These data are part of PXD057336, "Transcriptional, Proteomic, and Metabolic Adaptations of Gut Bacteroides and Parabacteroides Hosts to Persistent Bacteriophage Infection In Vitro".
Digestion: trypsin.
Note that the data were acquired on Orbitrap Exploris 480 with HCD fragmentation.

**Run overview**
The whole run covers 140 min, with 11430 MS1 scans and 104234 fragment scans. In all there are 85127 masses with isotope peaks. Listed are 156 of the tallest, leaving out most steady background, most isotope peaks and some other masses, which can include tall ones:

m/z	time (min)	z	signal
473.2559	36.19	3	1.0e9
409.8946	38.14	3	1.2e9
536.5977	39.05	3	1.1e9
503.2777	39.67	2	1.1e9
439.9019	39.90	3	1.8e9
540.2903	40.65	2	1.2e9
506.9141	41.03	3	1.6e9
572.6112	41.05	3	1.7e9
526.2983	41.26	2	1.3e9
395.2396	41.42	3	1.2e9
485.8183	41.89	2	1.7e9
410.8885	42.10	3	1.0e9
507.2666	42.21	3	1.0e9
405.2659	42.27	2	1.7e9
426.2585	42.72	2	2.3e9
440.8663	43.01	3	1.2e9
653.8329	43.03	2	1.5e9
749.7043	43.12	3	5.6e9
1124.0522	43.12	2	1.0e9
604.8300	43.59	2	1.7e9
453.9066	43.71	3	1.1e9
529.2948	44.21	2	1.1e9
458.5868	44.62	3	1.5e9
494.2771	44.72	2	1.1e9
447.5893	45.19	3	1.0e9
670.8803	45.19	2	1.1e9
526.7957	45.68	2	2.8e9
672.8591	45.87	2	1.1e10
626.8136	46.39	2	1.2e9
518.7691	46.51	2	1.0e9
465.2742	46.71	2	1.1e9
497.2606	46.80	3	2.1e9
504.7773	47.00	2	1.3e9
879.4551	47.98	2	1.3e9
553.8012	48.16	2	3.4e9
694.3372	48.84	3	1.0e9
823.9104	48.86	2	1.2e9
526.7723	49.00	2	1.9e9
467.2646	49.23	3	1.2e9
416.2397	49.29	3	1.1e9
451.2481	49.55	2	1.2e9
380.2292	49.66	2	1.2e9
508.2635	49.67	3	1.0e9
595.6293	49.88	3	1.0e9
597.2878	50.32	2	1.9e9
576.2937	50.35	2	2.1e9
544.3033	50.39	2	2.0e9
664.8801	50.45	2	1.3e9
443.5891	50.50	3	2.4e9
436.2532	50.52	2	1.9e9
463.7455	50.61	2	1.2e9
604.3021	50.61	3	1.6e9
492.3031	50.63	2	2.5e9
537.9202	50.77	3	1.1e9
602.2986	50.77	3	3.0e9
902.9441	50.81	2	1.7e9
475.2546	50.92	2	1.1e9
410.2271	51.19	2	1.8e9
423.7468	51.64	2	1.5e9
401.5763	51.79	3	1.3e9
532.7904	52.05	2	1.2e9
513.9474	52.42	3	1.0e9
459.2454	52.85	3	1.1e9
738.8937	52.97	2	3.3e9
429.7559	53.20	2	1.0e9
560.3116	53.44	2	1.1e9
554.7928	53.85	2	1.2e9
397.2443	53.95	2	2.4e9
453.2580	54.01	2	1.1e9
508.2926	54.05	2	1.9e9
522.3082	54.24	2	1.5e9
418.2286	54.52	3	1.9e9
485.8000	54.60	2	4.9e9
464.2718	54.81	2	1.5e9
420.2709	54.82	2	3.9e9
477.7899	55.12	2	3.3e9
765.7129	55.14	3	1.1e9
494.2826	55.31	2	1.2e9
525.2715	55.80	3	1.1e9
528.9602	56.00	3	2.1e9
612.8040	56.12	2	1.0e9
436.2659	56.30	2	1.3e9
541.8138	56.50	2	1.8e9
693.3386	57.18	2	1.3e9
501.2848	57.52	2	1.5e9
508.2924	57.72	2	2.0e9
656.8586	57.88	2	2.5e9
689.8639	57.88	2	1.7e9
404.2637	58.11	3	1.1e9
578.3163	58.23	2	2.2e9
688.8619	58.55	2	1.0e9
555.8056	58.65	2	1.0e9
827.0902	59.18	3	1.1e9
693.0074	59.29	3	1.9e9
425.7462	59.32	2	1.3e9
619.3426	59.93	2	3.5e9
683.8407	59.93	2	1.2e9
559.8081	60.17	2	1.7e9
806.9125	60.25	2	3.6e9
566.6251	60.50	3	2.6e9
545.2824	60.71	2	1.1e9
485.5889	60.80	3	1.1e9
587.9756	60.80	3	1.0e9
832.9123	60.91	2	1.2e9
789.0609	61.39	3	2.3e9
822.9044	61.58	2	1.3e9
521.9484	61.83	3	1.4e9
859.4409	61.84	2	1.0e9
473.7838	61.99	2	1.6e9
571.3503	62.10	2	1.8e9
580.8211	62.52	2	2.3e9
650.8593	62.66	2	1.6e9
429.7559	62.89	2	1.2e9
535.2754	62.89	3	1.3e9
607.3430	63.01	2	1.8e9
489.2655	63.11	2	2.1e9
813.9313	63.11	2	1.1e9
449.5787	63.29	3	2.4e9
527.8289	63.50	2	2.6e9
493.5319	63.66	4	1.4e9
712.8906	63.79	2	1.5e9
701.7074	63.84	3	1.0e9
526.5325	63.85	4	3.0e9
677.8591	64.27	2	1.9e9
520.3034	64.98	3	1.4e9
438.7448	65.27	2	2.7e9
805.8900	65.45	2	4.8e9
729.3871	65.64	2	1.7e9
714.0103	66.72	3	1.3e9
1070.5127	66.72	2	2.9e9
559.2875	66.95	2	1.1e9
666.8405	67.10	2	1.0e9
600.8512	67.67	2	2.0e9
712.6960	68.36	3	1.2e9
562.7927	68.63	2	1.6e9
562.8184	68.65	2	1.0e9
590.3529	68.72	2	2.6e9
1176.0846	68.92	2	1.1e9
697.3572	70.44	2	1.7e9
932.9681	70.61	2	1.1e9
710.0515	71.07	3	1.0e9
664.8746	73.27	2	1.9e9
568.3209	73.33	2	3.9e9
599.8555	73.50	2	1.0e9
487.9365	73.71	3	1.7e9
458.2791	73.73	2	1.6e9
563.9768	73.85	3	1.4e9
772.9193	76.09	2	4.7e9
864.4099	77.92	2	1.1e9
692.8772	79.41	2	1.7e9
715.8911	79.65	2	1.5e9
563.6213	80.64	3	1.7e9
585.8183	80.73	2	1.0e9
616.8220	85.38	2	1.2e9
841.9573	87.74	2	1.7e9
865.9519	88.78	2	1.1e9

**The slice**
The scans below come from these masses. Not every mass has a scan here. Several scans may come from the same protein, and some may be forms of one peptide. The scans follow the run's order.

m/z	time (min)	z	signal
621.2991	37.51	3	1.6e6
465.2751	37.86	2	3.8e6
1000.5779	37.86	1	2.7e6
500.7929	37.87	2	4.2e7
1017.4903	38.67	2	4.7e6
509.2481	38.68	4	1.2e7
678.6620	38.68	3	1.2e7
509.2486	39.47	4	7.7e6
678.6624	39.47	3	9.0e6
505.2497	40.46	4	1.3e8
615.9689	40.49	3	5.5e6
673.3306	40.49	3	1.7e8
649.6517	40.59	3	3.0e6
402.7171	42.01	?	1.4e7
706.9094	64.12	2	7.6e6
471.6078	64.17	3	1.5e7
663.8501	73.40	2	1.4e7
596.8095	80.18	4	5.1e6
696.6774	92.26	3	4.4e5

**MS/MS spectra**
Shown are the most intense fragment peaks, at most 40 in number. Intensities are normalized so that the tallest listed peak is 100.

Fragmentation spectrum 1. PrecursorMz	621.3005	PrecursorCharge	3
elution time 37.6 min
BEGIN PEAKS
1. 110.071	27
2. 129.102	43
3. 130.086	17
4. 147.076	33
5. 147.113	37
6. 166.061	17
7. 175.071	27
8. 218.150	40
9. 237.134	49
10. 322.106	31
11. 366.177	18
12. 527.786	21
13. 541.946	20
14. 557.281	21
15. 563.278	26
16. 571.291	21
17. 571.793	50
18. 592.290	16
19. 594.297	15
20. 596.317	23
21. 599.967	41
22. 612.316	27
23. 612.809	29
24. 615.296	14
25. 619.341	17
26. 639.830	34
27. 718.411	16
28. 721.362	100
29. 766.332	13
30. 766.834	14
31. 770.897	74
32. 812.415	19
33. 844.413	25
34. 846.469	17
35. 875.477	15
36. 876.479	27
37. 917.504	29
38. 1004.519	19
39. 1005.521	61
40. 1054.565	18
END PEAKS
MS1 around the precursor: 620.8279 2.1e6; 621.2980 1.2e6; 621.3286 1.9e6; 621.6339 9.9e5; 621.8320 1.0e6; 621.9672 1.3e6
Peptide candidates:
  SSM(+15.99)VYSHHAQVSNSIAK (0.99)
Source protein: Elongation factor G (fusA, Q8A474, Bacteroides thetaiotaomicron)
Peaks accounted for: 110.071 [imm(H)], 129.102 [y1-H2O], 130.086 [y1-NH3], 147.076 [a2], 147.113 [y1], 175.071 [b2], 218.150 [y2], 322.106 [b3], 527.786 [y10++], 563.278 [y15+++], 592.290 [y16+++], 596.317 [y11++], 599.967 [p-CH4SO+++], 615.296 [p-H2O+++], 619.341 [y6], 639.830 [y12++], 718.411 [y7], 721.362 [y13++], 766.332 [b14++], 766.834 [b14++ 13C], 770.897 [y14++], 812.415 [y15-CH4SO++], 844.413 [y15++], 846.469 [y8], 917.504 [y9], 1054.565 [y10]

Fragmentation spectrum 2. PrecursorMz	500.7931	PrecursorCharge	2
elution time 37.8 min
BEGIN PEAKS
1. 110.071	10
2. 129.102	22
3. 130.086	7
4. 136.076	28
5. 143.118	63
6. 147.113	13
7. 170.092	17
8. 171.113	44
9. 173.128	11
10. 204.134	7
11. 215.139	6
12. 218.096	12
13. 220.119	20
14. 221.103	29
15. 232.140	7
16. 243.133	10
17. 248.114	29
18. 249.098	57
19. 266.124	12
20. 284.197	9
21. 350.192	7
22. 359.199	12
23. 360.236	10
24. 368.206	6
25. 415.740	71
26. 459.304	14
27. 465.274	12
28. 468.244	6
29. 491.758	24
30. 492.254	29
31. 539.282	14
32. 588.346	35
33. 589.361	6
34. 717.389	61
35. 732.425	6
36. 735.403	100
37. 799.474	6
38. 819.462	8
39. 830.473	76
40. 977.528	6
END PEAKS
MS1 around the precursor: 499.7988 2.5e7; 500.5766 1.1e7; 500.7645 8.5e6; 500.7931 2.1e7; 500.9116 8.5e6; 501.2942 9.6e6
Peptide candidates:
  AVLEEVKGR (0.99)
Source protein: Elongation factor G (fusA, Q8A474, Bacteroides thetaiotaomicron)
Peaks accounted for: 143.118 [a2], 171.113 [b2], 215.139 [internal LE-CO], 232.140 [y2], 243.133 [internal LE], 284.197 [b3], 350.192 [y6-H2O++], 359.199 [y6++], 360.236 [y3], 415.740 [y7++], 459.304 [y4], 465.274 [y8++], 588.346 [y5], 717.389 [y6], 830.473 [y7]

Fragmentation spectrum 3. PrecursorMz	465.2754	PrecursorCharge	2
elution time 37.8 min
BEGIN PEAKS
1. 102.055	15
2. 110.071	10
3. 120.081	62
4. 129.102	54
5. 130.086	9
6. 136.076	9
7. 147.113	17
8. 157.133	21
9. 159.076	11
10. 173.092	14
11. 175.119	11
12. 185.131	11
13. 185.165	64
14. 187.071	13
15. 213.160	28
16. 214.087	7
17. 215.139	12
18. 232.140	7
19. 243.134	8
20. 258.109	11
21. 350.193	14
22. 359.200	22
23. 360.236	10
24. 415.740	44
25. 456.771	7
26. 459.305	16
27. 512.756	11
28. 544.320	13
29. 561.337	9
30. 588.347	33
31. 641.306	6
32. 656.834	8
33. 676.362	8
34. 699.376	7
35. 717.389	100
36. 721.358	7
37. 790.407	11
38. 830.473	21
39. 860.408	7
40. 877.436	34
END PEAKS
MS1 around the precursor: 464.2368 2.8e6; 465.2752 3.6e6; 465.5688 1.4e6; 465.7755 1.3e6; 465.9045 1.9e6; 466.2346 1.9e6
Compared with scan 2, the neutral mass is about 71.04 Da lighter. The two peak together, so the shorter may have broken off the longer in the ion source. Shared peaks include scan 2's y2, y3, y4, y5, y6, y6++, y7 and y7++. Moved by the same mass: that scan's b3 to 213.160 (b2 here).
Peptide candidates:
  VLEEVKGR (0.99)
Source protein: Elongation factor G (fusA, Q8A474, Bacteroides thetaiotaomicron)
Peaks accounted for: 102.055 [imm(E)], 175.119 [y1], 185.165 [a2], 213.160 [b2], 215.139 [internal LE-CO], 232.140 [y2], 243.134 [internal LE], 350.193 [y6-H2O++], 359.200 [y6++], 360.236 [y3], 415.740 [y7++], 459.305 [y4], 588.347 [y5], 699.376 [y6-H2O], 717.389 [y6], 830.473 [y7]

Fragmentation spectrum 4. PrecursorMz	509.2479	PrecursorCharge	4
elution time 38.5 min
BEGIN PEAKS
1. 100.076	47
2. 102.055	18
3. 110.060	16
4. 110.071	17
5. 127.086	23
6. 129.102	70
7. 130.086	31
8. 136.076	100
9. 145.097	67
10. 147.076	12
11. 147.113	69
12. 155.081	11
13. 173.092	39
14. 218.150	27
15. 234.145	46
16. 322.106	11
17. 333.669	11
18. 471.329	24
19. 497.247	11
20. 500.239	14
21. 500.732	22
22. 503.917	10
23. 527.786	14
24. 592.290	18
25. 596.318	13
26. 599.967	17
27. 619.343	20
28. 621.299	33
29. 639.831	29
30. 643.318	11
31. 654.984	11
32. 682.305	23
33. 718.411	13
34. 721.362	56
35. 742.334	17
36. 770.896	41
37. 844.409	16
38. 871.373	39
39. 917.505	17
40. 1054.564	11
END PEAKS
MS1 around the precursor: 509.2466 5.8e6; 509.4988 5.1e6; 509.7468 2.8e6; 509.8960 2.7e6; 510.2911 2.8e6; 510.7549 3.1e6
Against scan 1, the neutral mass is about 172.08 Da heavier. The peaks in common include that scan's y10, y10++, y11++, y12++, y13++, y14++, y15++ and y16+++.
Peptide candidates:
  ATSSM(+15.99)VYSHHAQVSNSIAK (0.99)
Source protein: Elongation factor G (fusA, Q8A474, Bacteroides thetaiotaomicron)
Peaks accounted for: 110.071 [imm(H)], 129.102 [y1-H2O], 130.086 [y1-NH3], 136.076 [imm(Y)], 145.097 [a2], 147.113 [y1], 155.081 [b2-H2O], 173.092 [b2], 218.150 [y2], 322.106 [internal SSM(+15.99)], 527.786 [y10++], 592.290 [y16+++], 596.318 [y11++], 619.343 [y6], 621.299 [y17+++], 639.831 [y12++], 654.984 [y18+++], 718.411 [y7], 721.362 [y13++], 770.896 [y14++], 844.409 [y15++], 917.505 [y9], 1054.564 [y10]

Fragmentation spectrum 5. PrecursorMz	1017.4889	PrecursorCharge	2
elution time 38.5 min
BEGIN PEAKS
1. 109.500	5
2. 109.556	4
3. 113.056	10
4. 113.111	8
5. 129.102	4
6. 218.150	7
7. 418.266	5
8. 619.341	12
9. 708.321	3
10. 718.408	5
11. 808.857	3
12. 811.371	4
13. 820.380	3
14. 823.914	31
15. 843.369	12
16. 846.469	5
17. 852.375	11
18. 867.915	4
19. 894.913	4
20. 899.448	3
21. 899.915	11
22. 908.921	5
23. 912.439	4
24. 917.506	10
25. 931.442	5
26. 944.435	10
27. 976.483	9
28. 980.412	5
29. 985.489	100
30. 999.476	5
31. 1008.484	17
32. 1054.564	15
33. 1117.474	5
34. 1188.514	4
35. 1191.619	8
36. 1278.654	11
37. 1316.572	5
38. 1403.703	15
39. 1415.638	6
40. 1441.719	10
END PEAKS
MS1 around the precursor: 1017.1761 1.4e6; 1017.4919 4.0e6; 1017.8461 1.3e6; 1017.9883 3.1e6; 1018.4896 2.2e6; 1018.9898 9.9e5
The same neutral mass as scan 4, at another charge and at about the same time. Recurring here: scan 4's y2, y6, y7, y9 and y10.
Peptide candidates:
  ATSSM(+15.99)VYSHHAQVSNSIAK (0.99)
Source protein: Elongation factor G (fusA, Q8A474, Bacteroides thetaiotaomicron)
Peaks accounted for: 129.102 [y1-H2O], 218.150 [y2], 418.266 [y4], 619.341 [y6], 708.321 [b13++], 718.408 [y7], 808.857 [b15++], 846.469 [y8], 852.375 [b16++], 899.448 [y17-CH4SO++], 899.915 [b17-H2O++], 908.921 [b17++], 917.506 [y9], 931.442 [y17++], 944.435 [b18++], 980.412 [b9], 985.489 [p-CH4SO++], 1008.484 [p-H2O++], 1054.564 [y10], 1117.474 [b10], 1188.514 [b11], 1191.619 [y11], 1278.654 [y12], 1316.572 [b12], 1415.638 [b13], 1441.719 [y13]

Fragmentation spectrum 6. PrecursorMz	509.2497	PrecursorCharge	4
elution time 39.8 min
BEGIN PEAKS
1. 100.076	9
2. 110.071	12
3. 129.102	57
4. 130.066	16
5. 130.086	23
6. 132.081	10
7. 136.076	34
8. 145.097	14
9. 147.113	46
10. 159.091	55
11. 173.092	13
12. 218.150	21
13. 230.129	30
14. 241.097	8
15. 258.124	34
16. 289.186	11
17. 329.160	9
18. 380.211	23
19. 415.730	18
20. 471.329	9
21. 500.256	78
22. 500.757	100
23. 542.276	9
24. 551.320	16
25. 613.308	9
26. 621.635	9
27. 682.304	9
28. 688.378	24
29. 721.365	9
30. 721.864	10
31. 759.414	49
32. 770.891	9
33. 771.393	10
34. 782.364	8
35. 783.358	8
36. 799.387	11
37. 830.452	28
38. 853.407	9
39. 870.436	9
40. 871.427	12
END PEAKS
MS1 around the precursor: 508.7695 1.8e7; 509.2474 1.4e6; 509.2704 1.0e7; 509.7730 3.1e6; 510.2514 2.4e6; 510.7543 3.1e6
Same precursor as scan 4. The peaks in common include scan 4's b2, y1, y2, y13++ and y14++.
Peptide candidates:
  ATSSM(+15.99)VYSHHAQVSNSIAK (0.90)
Source protein: Elongation factor G (fusA, Q8A474, Bacteroides thetaiotaomicron)
Peaks accounted for: 110.071 [imm(H)], 129.102 [y1-H2O], 130.086 [y1-NH3], 136.076 [imm(Y)], 145.097 [a2], 147.113 [y1], 173.092 [b2], 218.150 [y2], 721.365 [y13++], 721.864 [y13++ 13C], 770.891 [y14++], 771.393 [y14++ 13C]
Looks chimeric with: WAAHYVAAK/2 at m/z 508.77, with 258.124 [b2], 289.186 [y3], 329.160 [b3], 551.320 [y5], 688.378 [y6], 759.414 [y7], 799.387 [b7], 830.452 [y8]

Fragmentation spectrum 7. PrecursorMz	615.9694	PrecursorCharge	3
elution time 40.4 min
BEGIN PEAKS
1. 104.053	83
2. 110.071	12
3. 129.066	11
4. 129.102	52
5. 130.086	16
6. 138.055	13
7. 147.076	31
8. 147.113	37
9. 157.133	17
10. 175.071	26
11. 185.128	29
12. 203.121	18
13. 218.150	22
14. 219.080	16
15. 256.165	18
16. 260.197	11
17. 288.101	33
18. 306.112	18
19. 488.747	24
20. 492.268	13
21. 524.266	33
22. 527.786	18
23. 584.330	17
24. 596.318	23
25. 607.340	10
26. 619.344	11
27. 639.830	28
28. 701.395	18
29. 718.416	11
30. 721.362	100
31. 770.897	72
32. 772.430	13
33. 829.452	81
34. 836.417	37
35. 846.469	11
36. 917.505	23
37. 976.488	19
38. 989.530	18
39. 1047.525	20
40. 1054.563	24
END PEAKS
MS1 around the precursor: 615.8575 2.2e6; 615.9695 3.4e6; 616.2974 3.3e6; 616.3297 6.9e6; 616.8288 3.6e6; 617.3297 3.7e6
Compared with scan 1, this peptide measures about 15.99 Da lighter. Shared peaks include scan 1's y8, y9, y10, y10++, y11++, y12++, y13++ and y14++. Shifted by that mass, divided by the ion's charge: that scan's b3 to 306.112, y15++ to 836.417.
Peptide candidates:
  SSMVYSHHAQVSNSIAK (0.99)
Source protein: Elongation factor G (fusA, Q8A474, Bacteroides thetaiotaomicron)
Peaks accounted for: 104.053 [imm(M)], 110.071 [imm(H)], 129.102 [y1-H2O], 130.086 [y1-NH3], 147.076 [a2], 147.113 [y1], 157.133 [internal IA-CO], 175.071 [b2], 185.128 [internal IA], 218.150 [y2], 219.080 [internal SM], 288.101 [b3-H2O], 306.112 [b3], 527.786 [y10++], 596.318 [y11++], 619.344 [y6], 639.830 [y12++], 718.416 [y7], 721.362 [y13++], 770.897 [y14++], 836.417 [y15++], 846.469 [y8], 917.505 [y9], 1054.563 [y10]

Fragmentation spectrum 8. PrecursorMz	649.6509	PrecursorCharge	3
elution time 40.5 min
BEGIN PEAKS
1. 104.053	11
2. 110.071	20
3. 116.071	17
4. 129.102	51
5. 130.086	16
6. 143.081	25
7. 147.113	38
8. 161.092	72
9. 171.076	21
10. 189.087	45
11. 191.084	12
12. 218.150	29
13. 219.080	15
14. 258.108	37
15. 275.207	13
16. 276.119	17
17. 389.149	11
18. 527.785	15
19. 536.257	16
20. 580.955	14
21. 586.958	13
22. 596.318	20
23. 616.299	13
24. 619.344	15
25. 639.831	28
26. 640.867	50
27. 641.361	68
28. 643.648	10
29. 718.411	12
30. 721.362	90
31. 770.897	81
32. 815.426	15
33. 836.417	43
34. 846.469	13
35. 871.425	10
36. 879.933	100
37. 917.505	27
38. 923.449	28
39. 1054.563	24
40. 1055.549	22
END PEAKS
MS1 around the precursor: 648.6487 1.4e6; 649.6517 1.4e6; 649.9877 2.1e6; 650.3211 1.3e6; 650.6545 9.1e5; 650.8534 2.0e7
Relative to scan 7, this peptide measures about 101.04 Da heavier. Recurring here: scan 7's y9, y10, y10++, y11++, y12++, y13++, y14++ and y15++. Moved by the same mass: scan 7's b2 to 276.119 (b3 here).
Peptide candidates:
  TSSMVYSHHAQVSNSIAK (0.99)
Source protein: Elongation factor G (fusA, Q8A474, Bacteroides thetaiotaomicron)
Peaks accounted for: 104.053 [imm(M)], 110.071 [imm(H)], 129.102 [y1-H2O], 130.086 [y1-NH3], 147.113 [y1], 161.092 [a2], 171.076 [b2-H2O], 189.087 [b2], 191.084 [internal SM-CO], 218.150 [y2], 219.080 [internal SM], 258.108 [b3-H2O], 276.119 [b3], 389.149 [b4-H2O], 527.785 [y10++], 586.958 [y16+++], 596.318 [y11++], 619.344 [y6], 639.831 [y12++], 643.648 [p-H2O+++], 718.411 [y7], 721.362 [y13++], 770.897 [y14++], 836.417 [y15++], 846.469 [y8], 871.425 [y16-NH3++], 879.933 [y16++], 917.505 [y9], 923.449 [y17++], 1054.563 [y10]

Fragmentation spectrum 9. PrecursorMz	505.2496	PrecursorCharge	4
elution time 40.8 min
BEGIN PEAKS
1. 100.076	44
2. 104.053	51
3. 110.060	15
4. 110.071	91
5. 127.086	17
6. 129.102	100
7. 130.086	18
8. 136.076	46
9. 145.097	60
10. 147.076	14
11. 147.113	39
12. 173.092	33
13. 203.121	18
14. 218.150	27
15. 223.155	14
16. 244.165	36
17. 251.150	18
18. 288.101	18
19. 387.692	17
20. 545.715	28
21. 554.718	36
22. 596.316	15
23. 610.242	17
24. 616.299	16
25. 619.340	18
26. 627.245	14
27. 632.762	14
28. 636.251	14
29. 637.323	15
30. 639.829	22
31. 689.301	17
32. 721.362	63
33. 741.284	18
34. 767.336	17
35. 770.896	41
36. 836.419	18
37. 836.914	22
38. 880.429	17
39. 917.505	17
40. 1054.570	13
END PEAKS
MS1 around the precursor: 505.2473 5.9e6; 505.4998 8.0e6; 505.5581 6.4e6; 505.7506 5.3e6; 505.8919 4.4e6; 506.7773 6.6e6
Against scan 4, this peptide measures about 15.99 Da lighter. The peaks in common include scan 4's y2, y6, y9, y10, y11++, y12++, y13++ and y14++. Moved by the same mass, divided by the ion's charge: that scan's y15++ to 836.419.
Peptide candidates:
  ATSSMVYSHHAQVSNSIAK (0.99)
Source protein: Elongation factor G (fusA, Q8A474, Bacteroides thetaiotaomicron)
Peaks accounted for: 104.053 [imm(M)], 110.071 [imm(H)], 129.102 [y1-H2O], 130.086 [y1-NH3], 136.076 [imm(Y)], 145.097 [a2], 147.113 [y1], 173.092 [b2], 218.150 [y2], 596.316 [y11++], 619.340 [y6], 639.829 [y12++], 721.362 [y13++], 770.896 [y14++], 836.419 [y15++], 836.914 [y15++ 13C], 917.505 [y9], 1054.570 [y10]

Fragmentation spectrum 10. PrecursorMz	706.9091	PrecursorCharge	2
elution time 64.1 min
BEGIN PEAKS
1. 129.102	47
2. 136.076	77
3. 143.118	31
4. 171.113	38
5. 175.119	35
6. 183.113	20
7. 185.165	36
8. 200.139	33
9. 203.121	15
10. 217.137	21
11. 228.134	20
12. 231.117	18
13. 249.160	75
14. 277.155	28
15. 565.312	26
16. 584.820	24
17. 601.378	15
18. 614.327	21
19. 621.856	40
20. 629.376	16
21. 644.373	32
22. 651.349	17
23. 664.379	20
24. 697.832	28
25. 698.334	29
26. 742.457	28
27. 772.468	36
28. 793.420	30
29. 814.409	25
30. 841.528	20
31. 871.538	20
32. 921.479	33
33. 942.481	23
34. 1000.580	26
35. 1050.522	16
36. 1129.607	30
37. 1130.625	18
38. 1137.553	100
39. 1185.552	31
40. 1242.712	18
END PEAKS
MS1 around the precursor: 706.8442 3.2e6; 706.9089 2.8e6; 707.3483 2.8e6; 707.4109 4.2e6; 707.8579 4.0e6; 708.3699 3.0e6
Peptide candidates:
  AVLEEVKGRADLL (0.50)
  AVLEEVKGRADLI (0.50)
Source protein: Elongation factor G (fusA, Q8A474, Bacteroides thetaiotaomicron)
Peaks accounted for (top candidate): 143.118 [a2], 171.113 [b2], 565.312 [y10++], 584.820 [b11++], 621.856 [y11++], 644.373 [y6], 772.468 [y7], 871.538 [y8], 1000.580 [y9], 1242.712 [y11]
Looks chimeric with: YLSEQEVNYLR/2 at m/z 707.35, with 175.119 [y1], 277.155 [b2], 664.379 [y5], 793.420 [y6], 921.479 [y7], 1050.522 [y8], 1137.553 [y9]

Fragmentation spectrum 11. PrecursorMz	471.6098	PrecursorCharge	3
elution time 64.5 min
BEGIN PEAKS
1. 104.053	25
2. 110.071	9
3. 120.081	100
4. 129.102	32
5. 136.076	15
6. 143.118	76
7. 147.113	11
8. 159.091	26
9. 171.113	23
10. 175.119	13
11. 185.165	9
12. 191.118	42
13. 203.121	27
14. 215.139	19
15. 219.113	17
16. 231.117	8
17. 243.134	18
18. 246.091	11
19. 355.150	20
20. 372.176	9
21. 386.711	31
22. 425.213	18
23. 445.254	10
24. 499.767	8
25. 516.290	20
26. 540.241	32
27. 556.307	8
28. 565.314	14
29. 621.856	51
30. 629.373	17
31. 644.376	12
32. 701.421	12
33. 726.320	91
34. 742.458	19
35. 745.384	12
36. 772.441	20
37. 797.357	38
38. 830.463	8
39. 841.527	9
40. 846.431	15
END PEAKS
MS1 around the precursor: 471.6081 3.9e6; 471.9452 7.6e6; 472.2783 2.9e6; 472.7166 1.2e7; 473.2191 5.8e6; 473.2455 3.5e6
Peptide candidates:
  AVLEEVKGRADLL (0.45)
  AVLEEVKGRADLI (0.45)
Source protein: Elongation factor G (fusA, Q8A474, Bacteroides thetaiotaomicron)
Peaks accounted for (top candidate): 143.118 [a2], 171.113 [b2], 556.307 [y10-H2O++], 565.314 [y10++], 621.856 [y11++], 644.376 [y6]

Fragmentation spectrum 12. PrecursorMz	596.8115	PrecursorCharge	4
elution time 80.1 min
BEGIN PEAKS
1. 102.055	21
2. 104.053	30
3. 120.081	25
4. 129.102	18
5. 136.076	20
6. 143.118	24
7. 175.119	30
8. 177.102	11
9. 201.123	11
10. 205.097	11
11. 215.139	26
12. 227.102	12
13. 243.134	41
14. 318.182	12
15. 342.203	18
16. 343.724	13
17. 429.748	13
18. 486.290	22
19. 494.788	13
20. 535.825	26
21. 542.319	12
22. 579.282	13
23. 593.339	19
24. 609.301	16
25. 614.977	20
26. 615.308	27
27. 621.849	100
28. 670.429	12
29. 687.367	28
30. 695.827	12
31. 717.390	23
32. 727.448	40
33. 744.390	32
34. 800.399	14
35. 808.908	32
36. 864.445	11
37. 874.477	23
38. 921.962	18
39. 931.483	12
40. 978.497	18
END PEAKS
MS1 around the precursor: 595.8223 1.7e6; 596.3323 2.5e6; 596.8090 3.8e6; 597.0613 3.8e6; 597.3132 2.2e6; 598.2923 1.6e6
Peptide candidates:
  LEVVTPEENMGDVIGDLNKRR (0.99)
Source protein: Elongation factor G (fusA, Q8A474, Bacteroides thetaiotaomicron)
Peaks accounted for: 102.055 [imm(E)], 104.053 [imm(M)], 175.119 [y1], 201.123 [internal VT], 215.139 [a2], 227.102 [internal PE], 243.134 [b2], 342.203 [b3], 343.724 [y5++], 429.748 [y7++], 486.290 [y8++], 535.825 [y9++], 542.319 [b5], 593.339 [y10++], 614.977 [y16+++], 615.308 [y16+++ 13C], 621.849 [y11++], 687.367 [y12++], 744.390 [y13++], 800.399 [y14-NH3++], 808.908 [y14++], 921.962 [y16++]
Looks chimeric with: GFIM(+15.99)GPILATR/2 at m/z 596.33, with 205.097 [b2], 318.182 [b3], 670.429 [y6], 727.448 [y7], 874.477 [y8]

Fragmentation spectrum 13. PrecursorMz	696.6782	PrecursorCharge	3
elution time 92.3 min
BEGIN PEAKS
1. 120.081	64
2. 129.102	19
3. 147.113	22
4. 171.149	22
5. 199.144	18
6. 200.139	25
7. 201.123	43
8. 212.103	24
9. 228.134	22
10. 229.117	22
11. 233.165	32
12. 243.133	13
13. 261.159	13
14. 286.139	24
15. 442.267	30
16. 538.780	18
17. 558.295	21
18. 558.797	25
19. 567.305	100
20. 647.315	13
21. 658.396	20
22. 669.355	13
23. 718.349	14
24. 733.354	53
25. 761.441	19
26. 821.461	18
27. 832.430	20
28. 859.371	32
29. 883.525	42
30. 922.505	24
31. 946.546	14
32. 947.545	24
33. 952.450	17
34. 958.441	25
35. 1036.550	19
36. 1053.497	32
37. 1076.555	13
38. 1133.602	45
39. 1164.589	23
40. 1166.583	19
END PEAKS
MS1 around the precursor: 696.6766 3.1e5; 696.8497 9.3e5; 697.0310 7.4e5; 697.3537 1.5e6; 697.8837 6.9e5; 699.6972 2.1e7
Peptide candidates:
  LEVVTPEENM(+15.99)GDVIGDLNK (0.60)
  another sequence or form (0.40)
Source protein: Elongation factor G (fusA, Q8A474, Bacteroides thetaiotaomicron), if the peptide is right
Peaks accounted for: 129.102 [y1-H2O], 147.113 [y1], 243.133 [b2], 261.159 [y2]
Looks chimeric with: LFPNTYGMPLIK/2 at m/z 697.38, with 658.396 [y6], 821.461 [y7], 922.505 [y8], 1036.550 [y9], 1133.602 [y10]

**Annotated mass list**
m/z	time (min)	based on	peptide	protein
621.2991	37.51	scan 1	SSM(+15.99)VYSHHAQVSNSIAK	fusA
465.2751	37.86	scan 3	VLEEVKGR	fusA
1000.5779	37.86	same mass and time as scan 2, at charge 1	AVLEEVKGR	fusA
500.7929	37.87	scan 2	AVLEEVKGR	fusA
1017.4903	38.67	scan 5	ATSSM(+15.99)VYSHHAQVSNSIAK	fusA
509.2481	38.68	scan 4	ATSSM(+15.99)VYSHHAQVSNSIAK	fusA
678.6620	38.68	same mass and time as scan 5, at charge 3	ATSSM(+15.99)VYSHHAQVSNSIAK	fusA
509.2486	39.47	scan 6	ATSSM(+15.99)VYSHHAQVSNSIAK	fusA
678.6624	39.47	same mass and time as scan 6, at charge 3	ATSSM(+15.99)VYSHHAQVSNSIAK	fusA
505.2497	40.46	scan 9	ATSSMVYSHHAQVSNSIAK	fusA
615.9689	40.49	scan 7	SSMVYSHHAQVSNSIAK	fusA
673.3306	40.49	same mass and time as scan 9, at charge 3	ATSSMVYSHHAQVSNSIAK	fusA
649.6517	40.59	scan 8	TSSMVYSHHAQVSNSIAK	fusA
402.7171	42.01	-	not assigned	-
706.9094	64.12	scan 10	AVLEEVKGRADLL (I or L uncertain)	fusA
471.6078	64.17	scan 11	AVLEEVKGRADLL (I or L uncertain)	fusA
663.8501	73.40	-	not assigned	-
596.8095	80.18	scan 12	LEVVTPEENMGDVIGDLNKRR	fusA
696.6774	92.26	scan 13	LEVVTPEENM(+15.99)GDVIGDLNK (uncertain)	fusA, if the peptide is right

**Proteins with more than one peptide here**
- Scans 1, 2, 3, 4, 5, 6, 7, 8, 9, 10, 11 and 12: 7 peptides of Elongation factor G (fusA, Q8A474, Bacteroides thetaiotaomicron). These scans cover residues 614-634 and 674-705 of its 705 residues. Scan 13 may belong here too.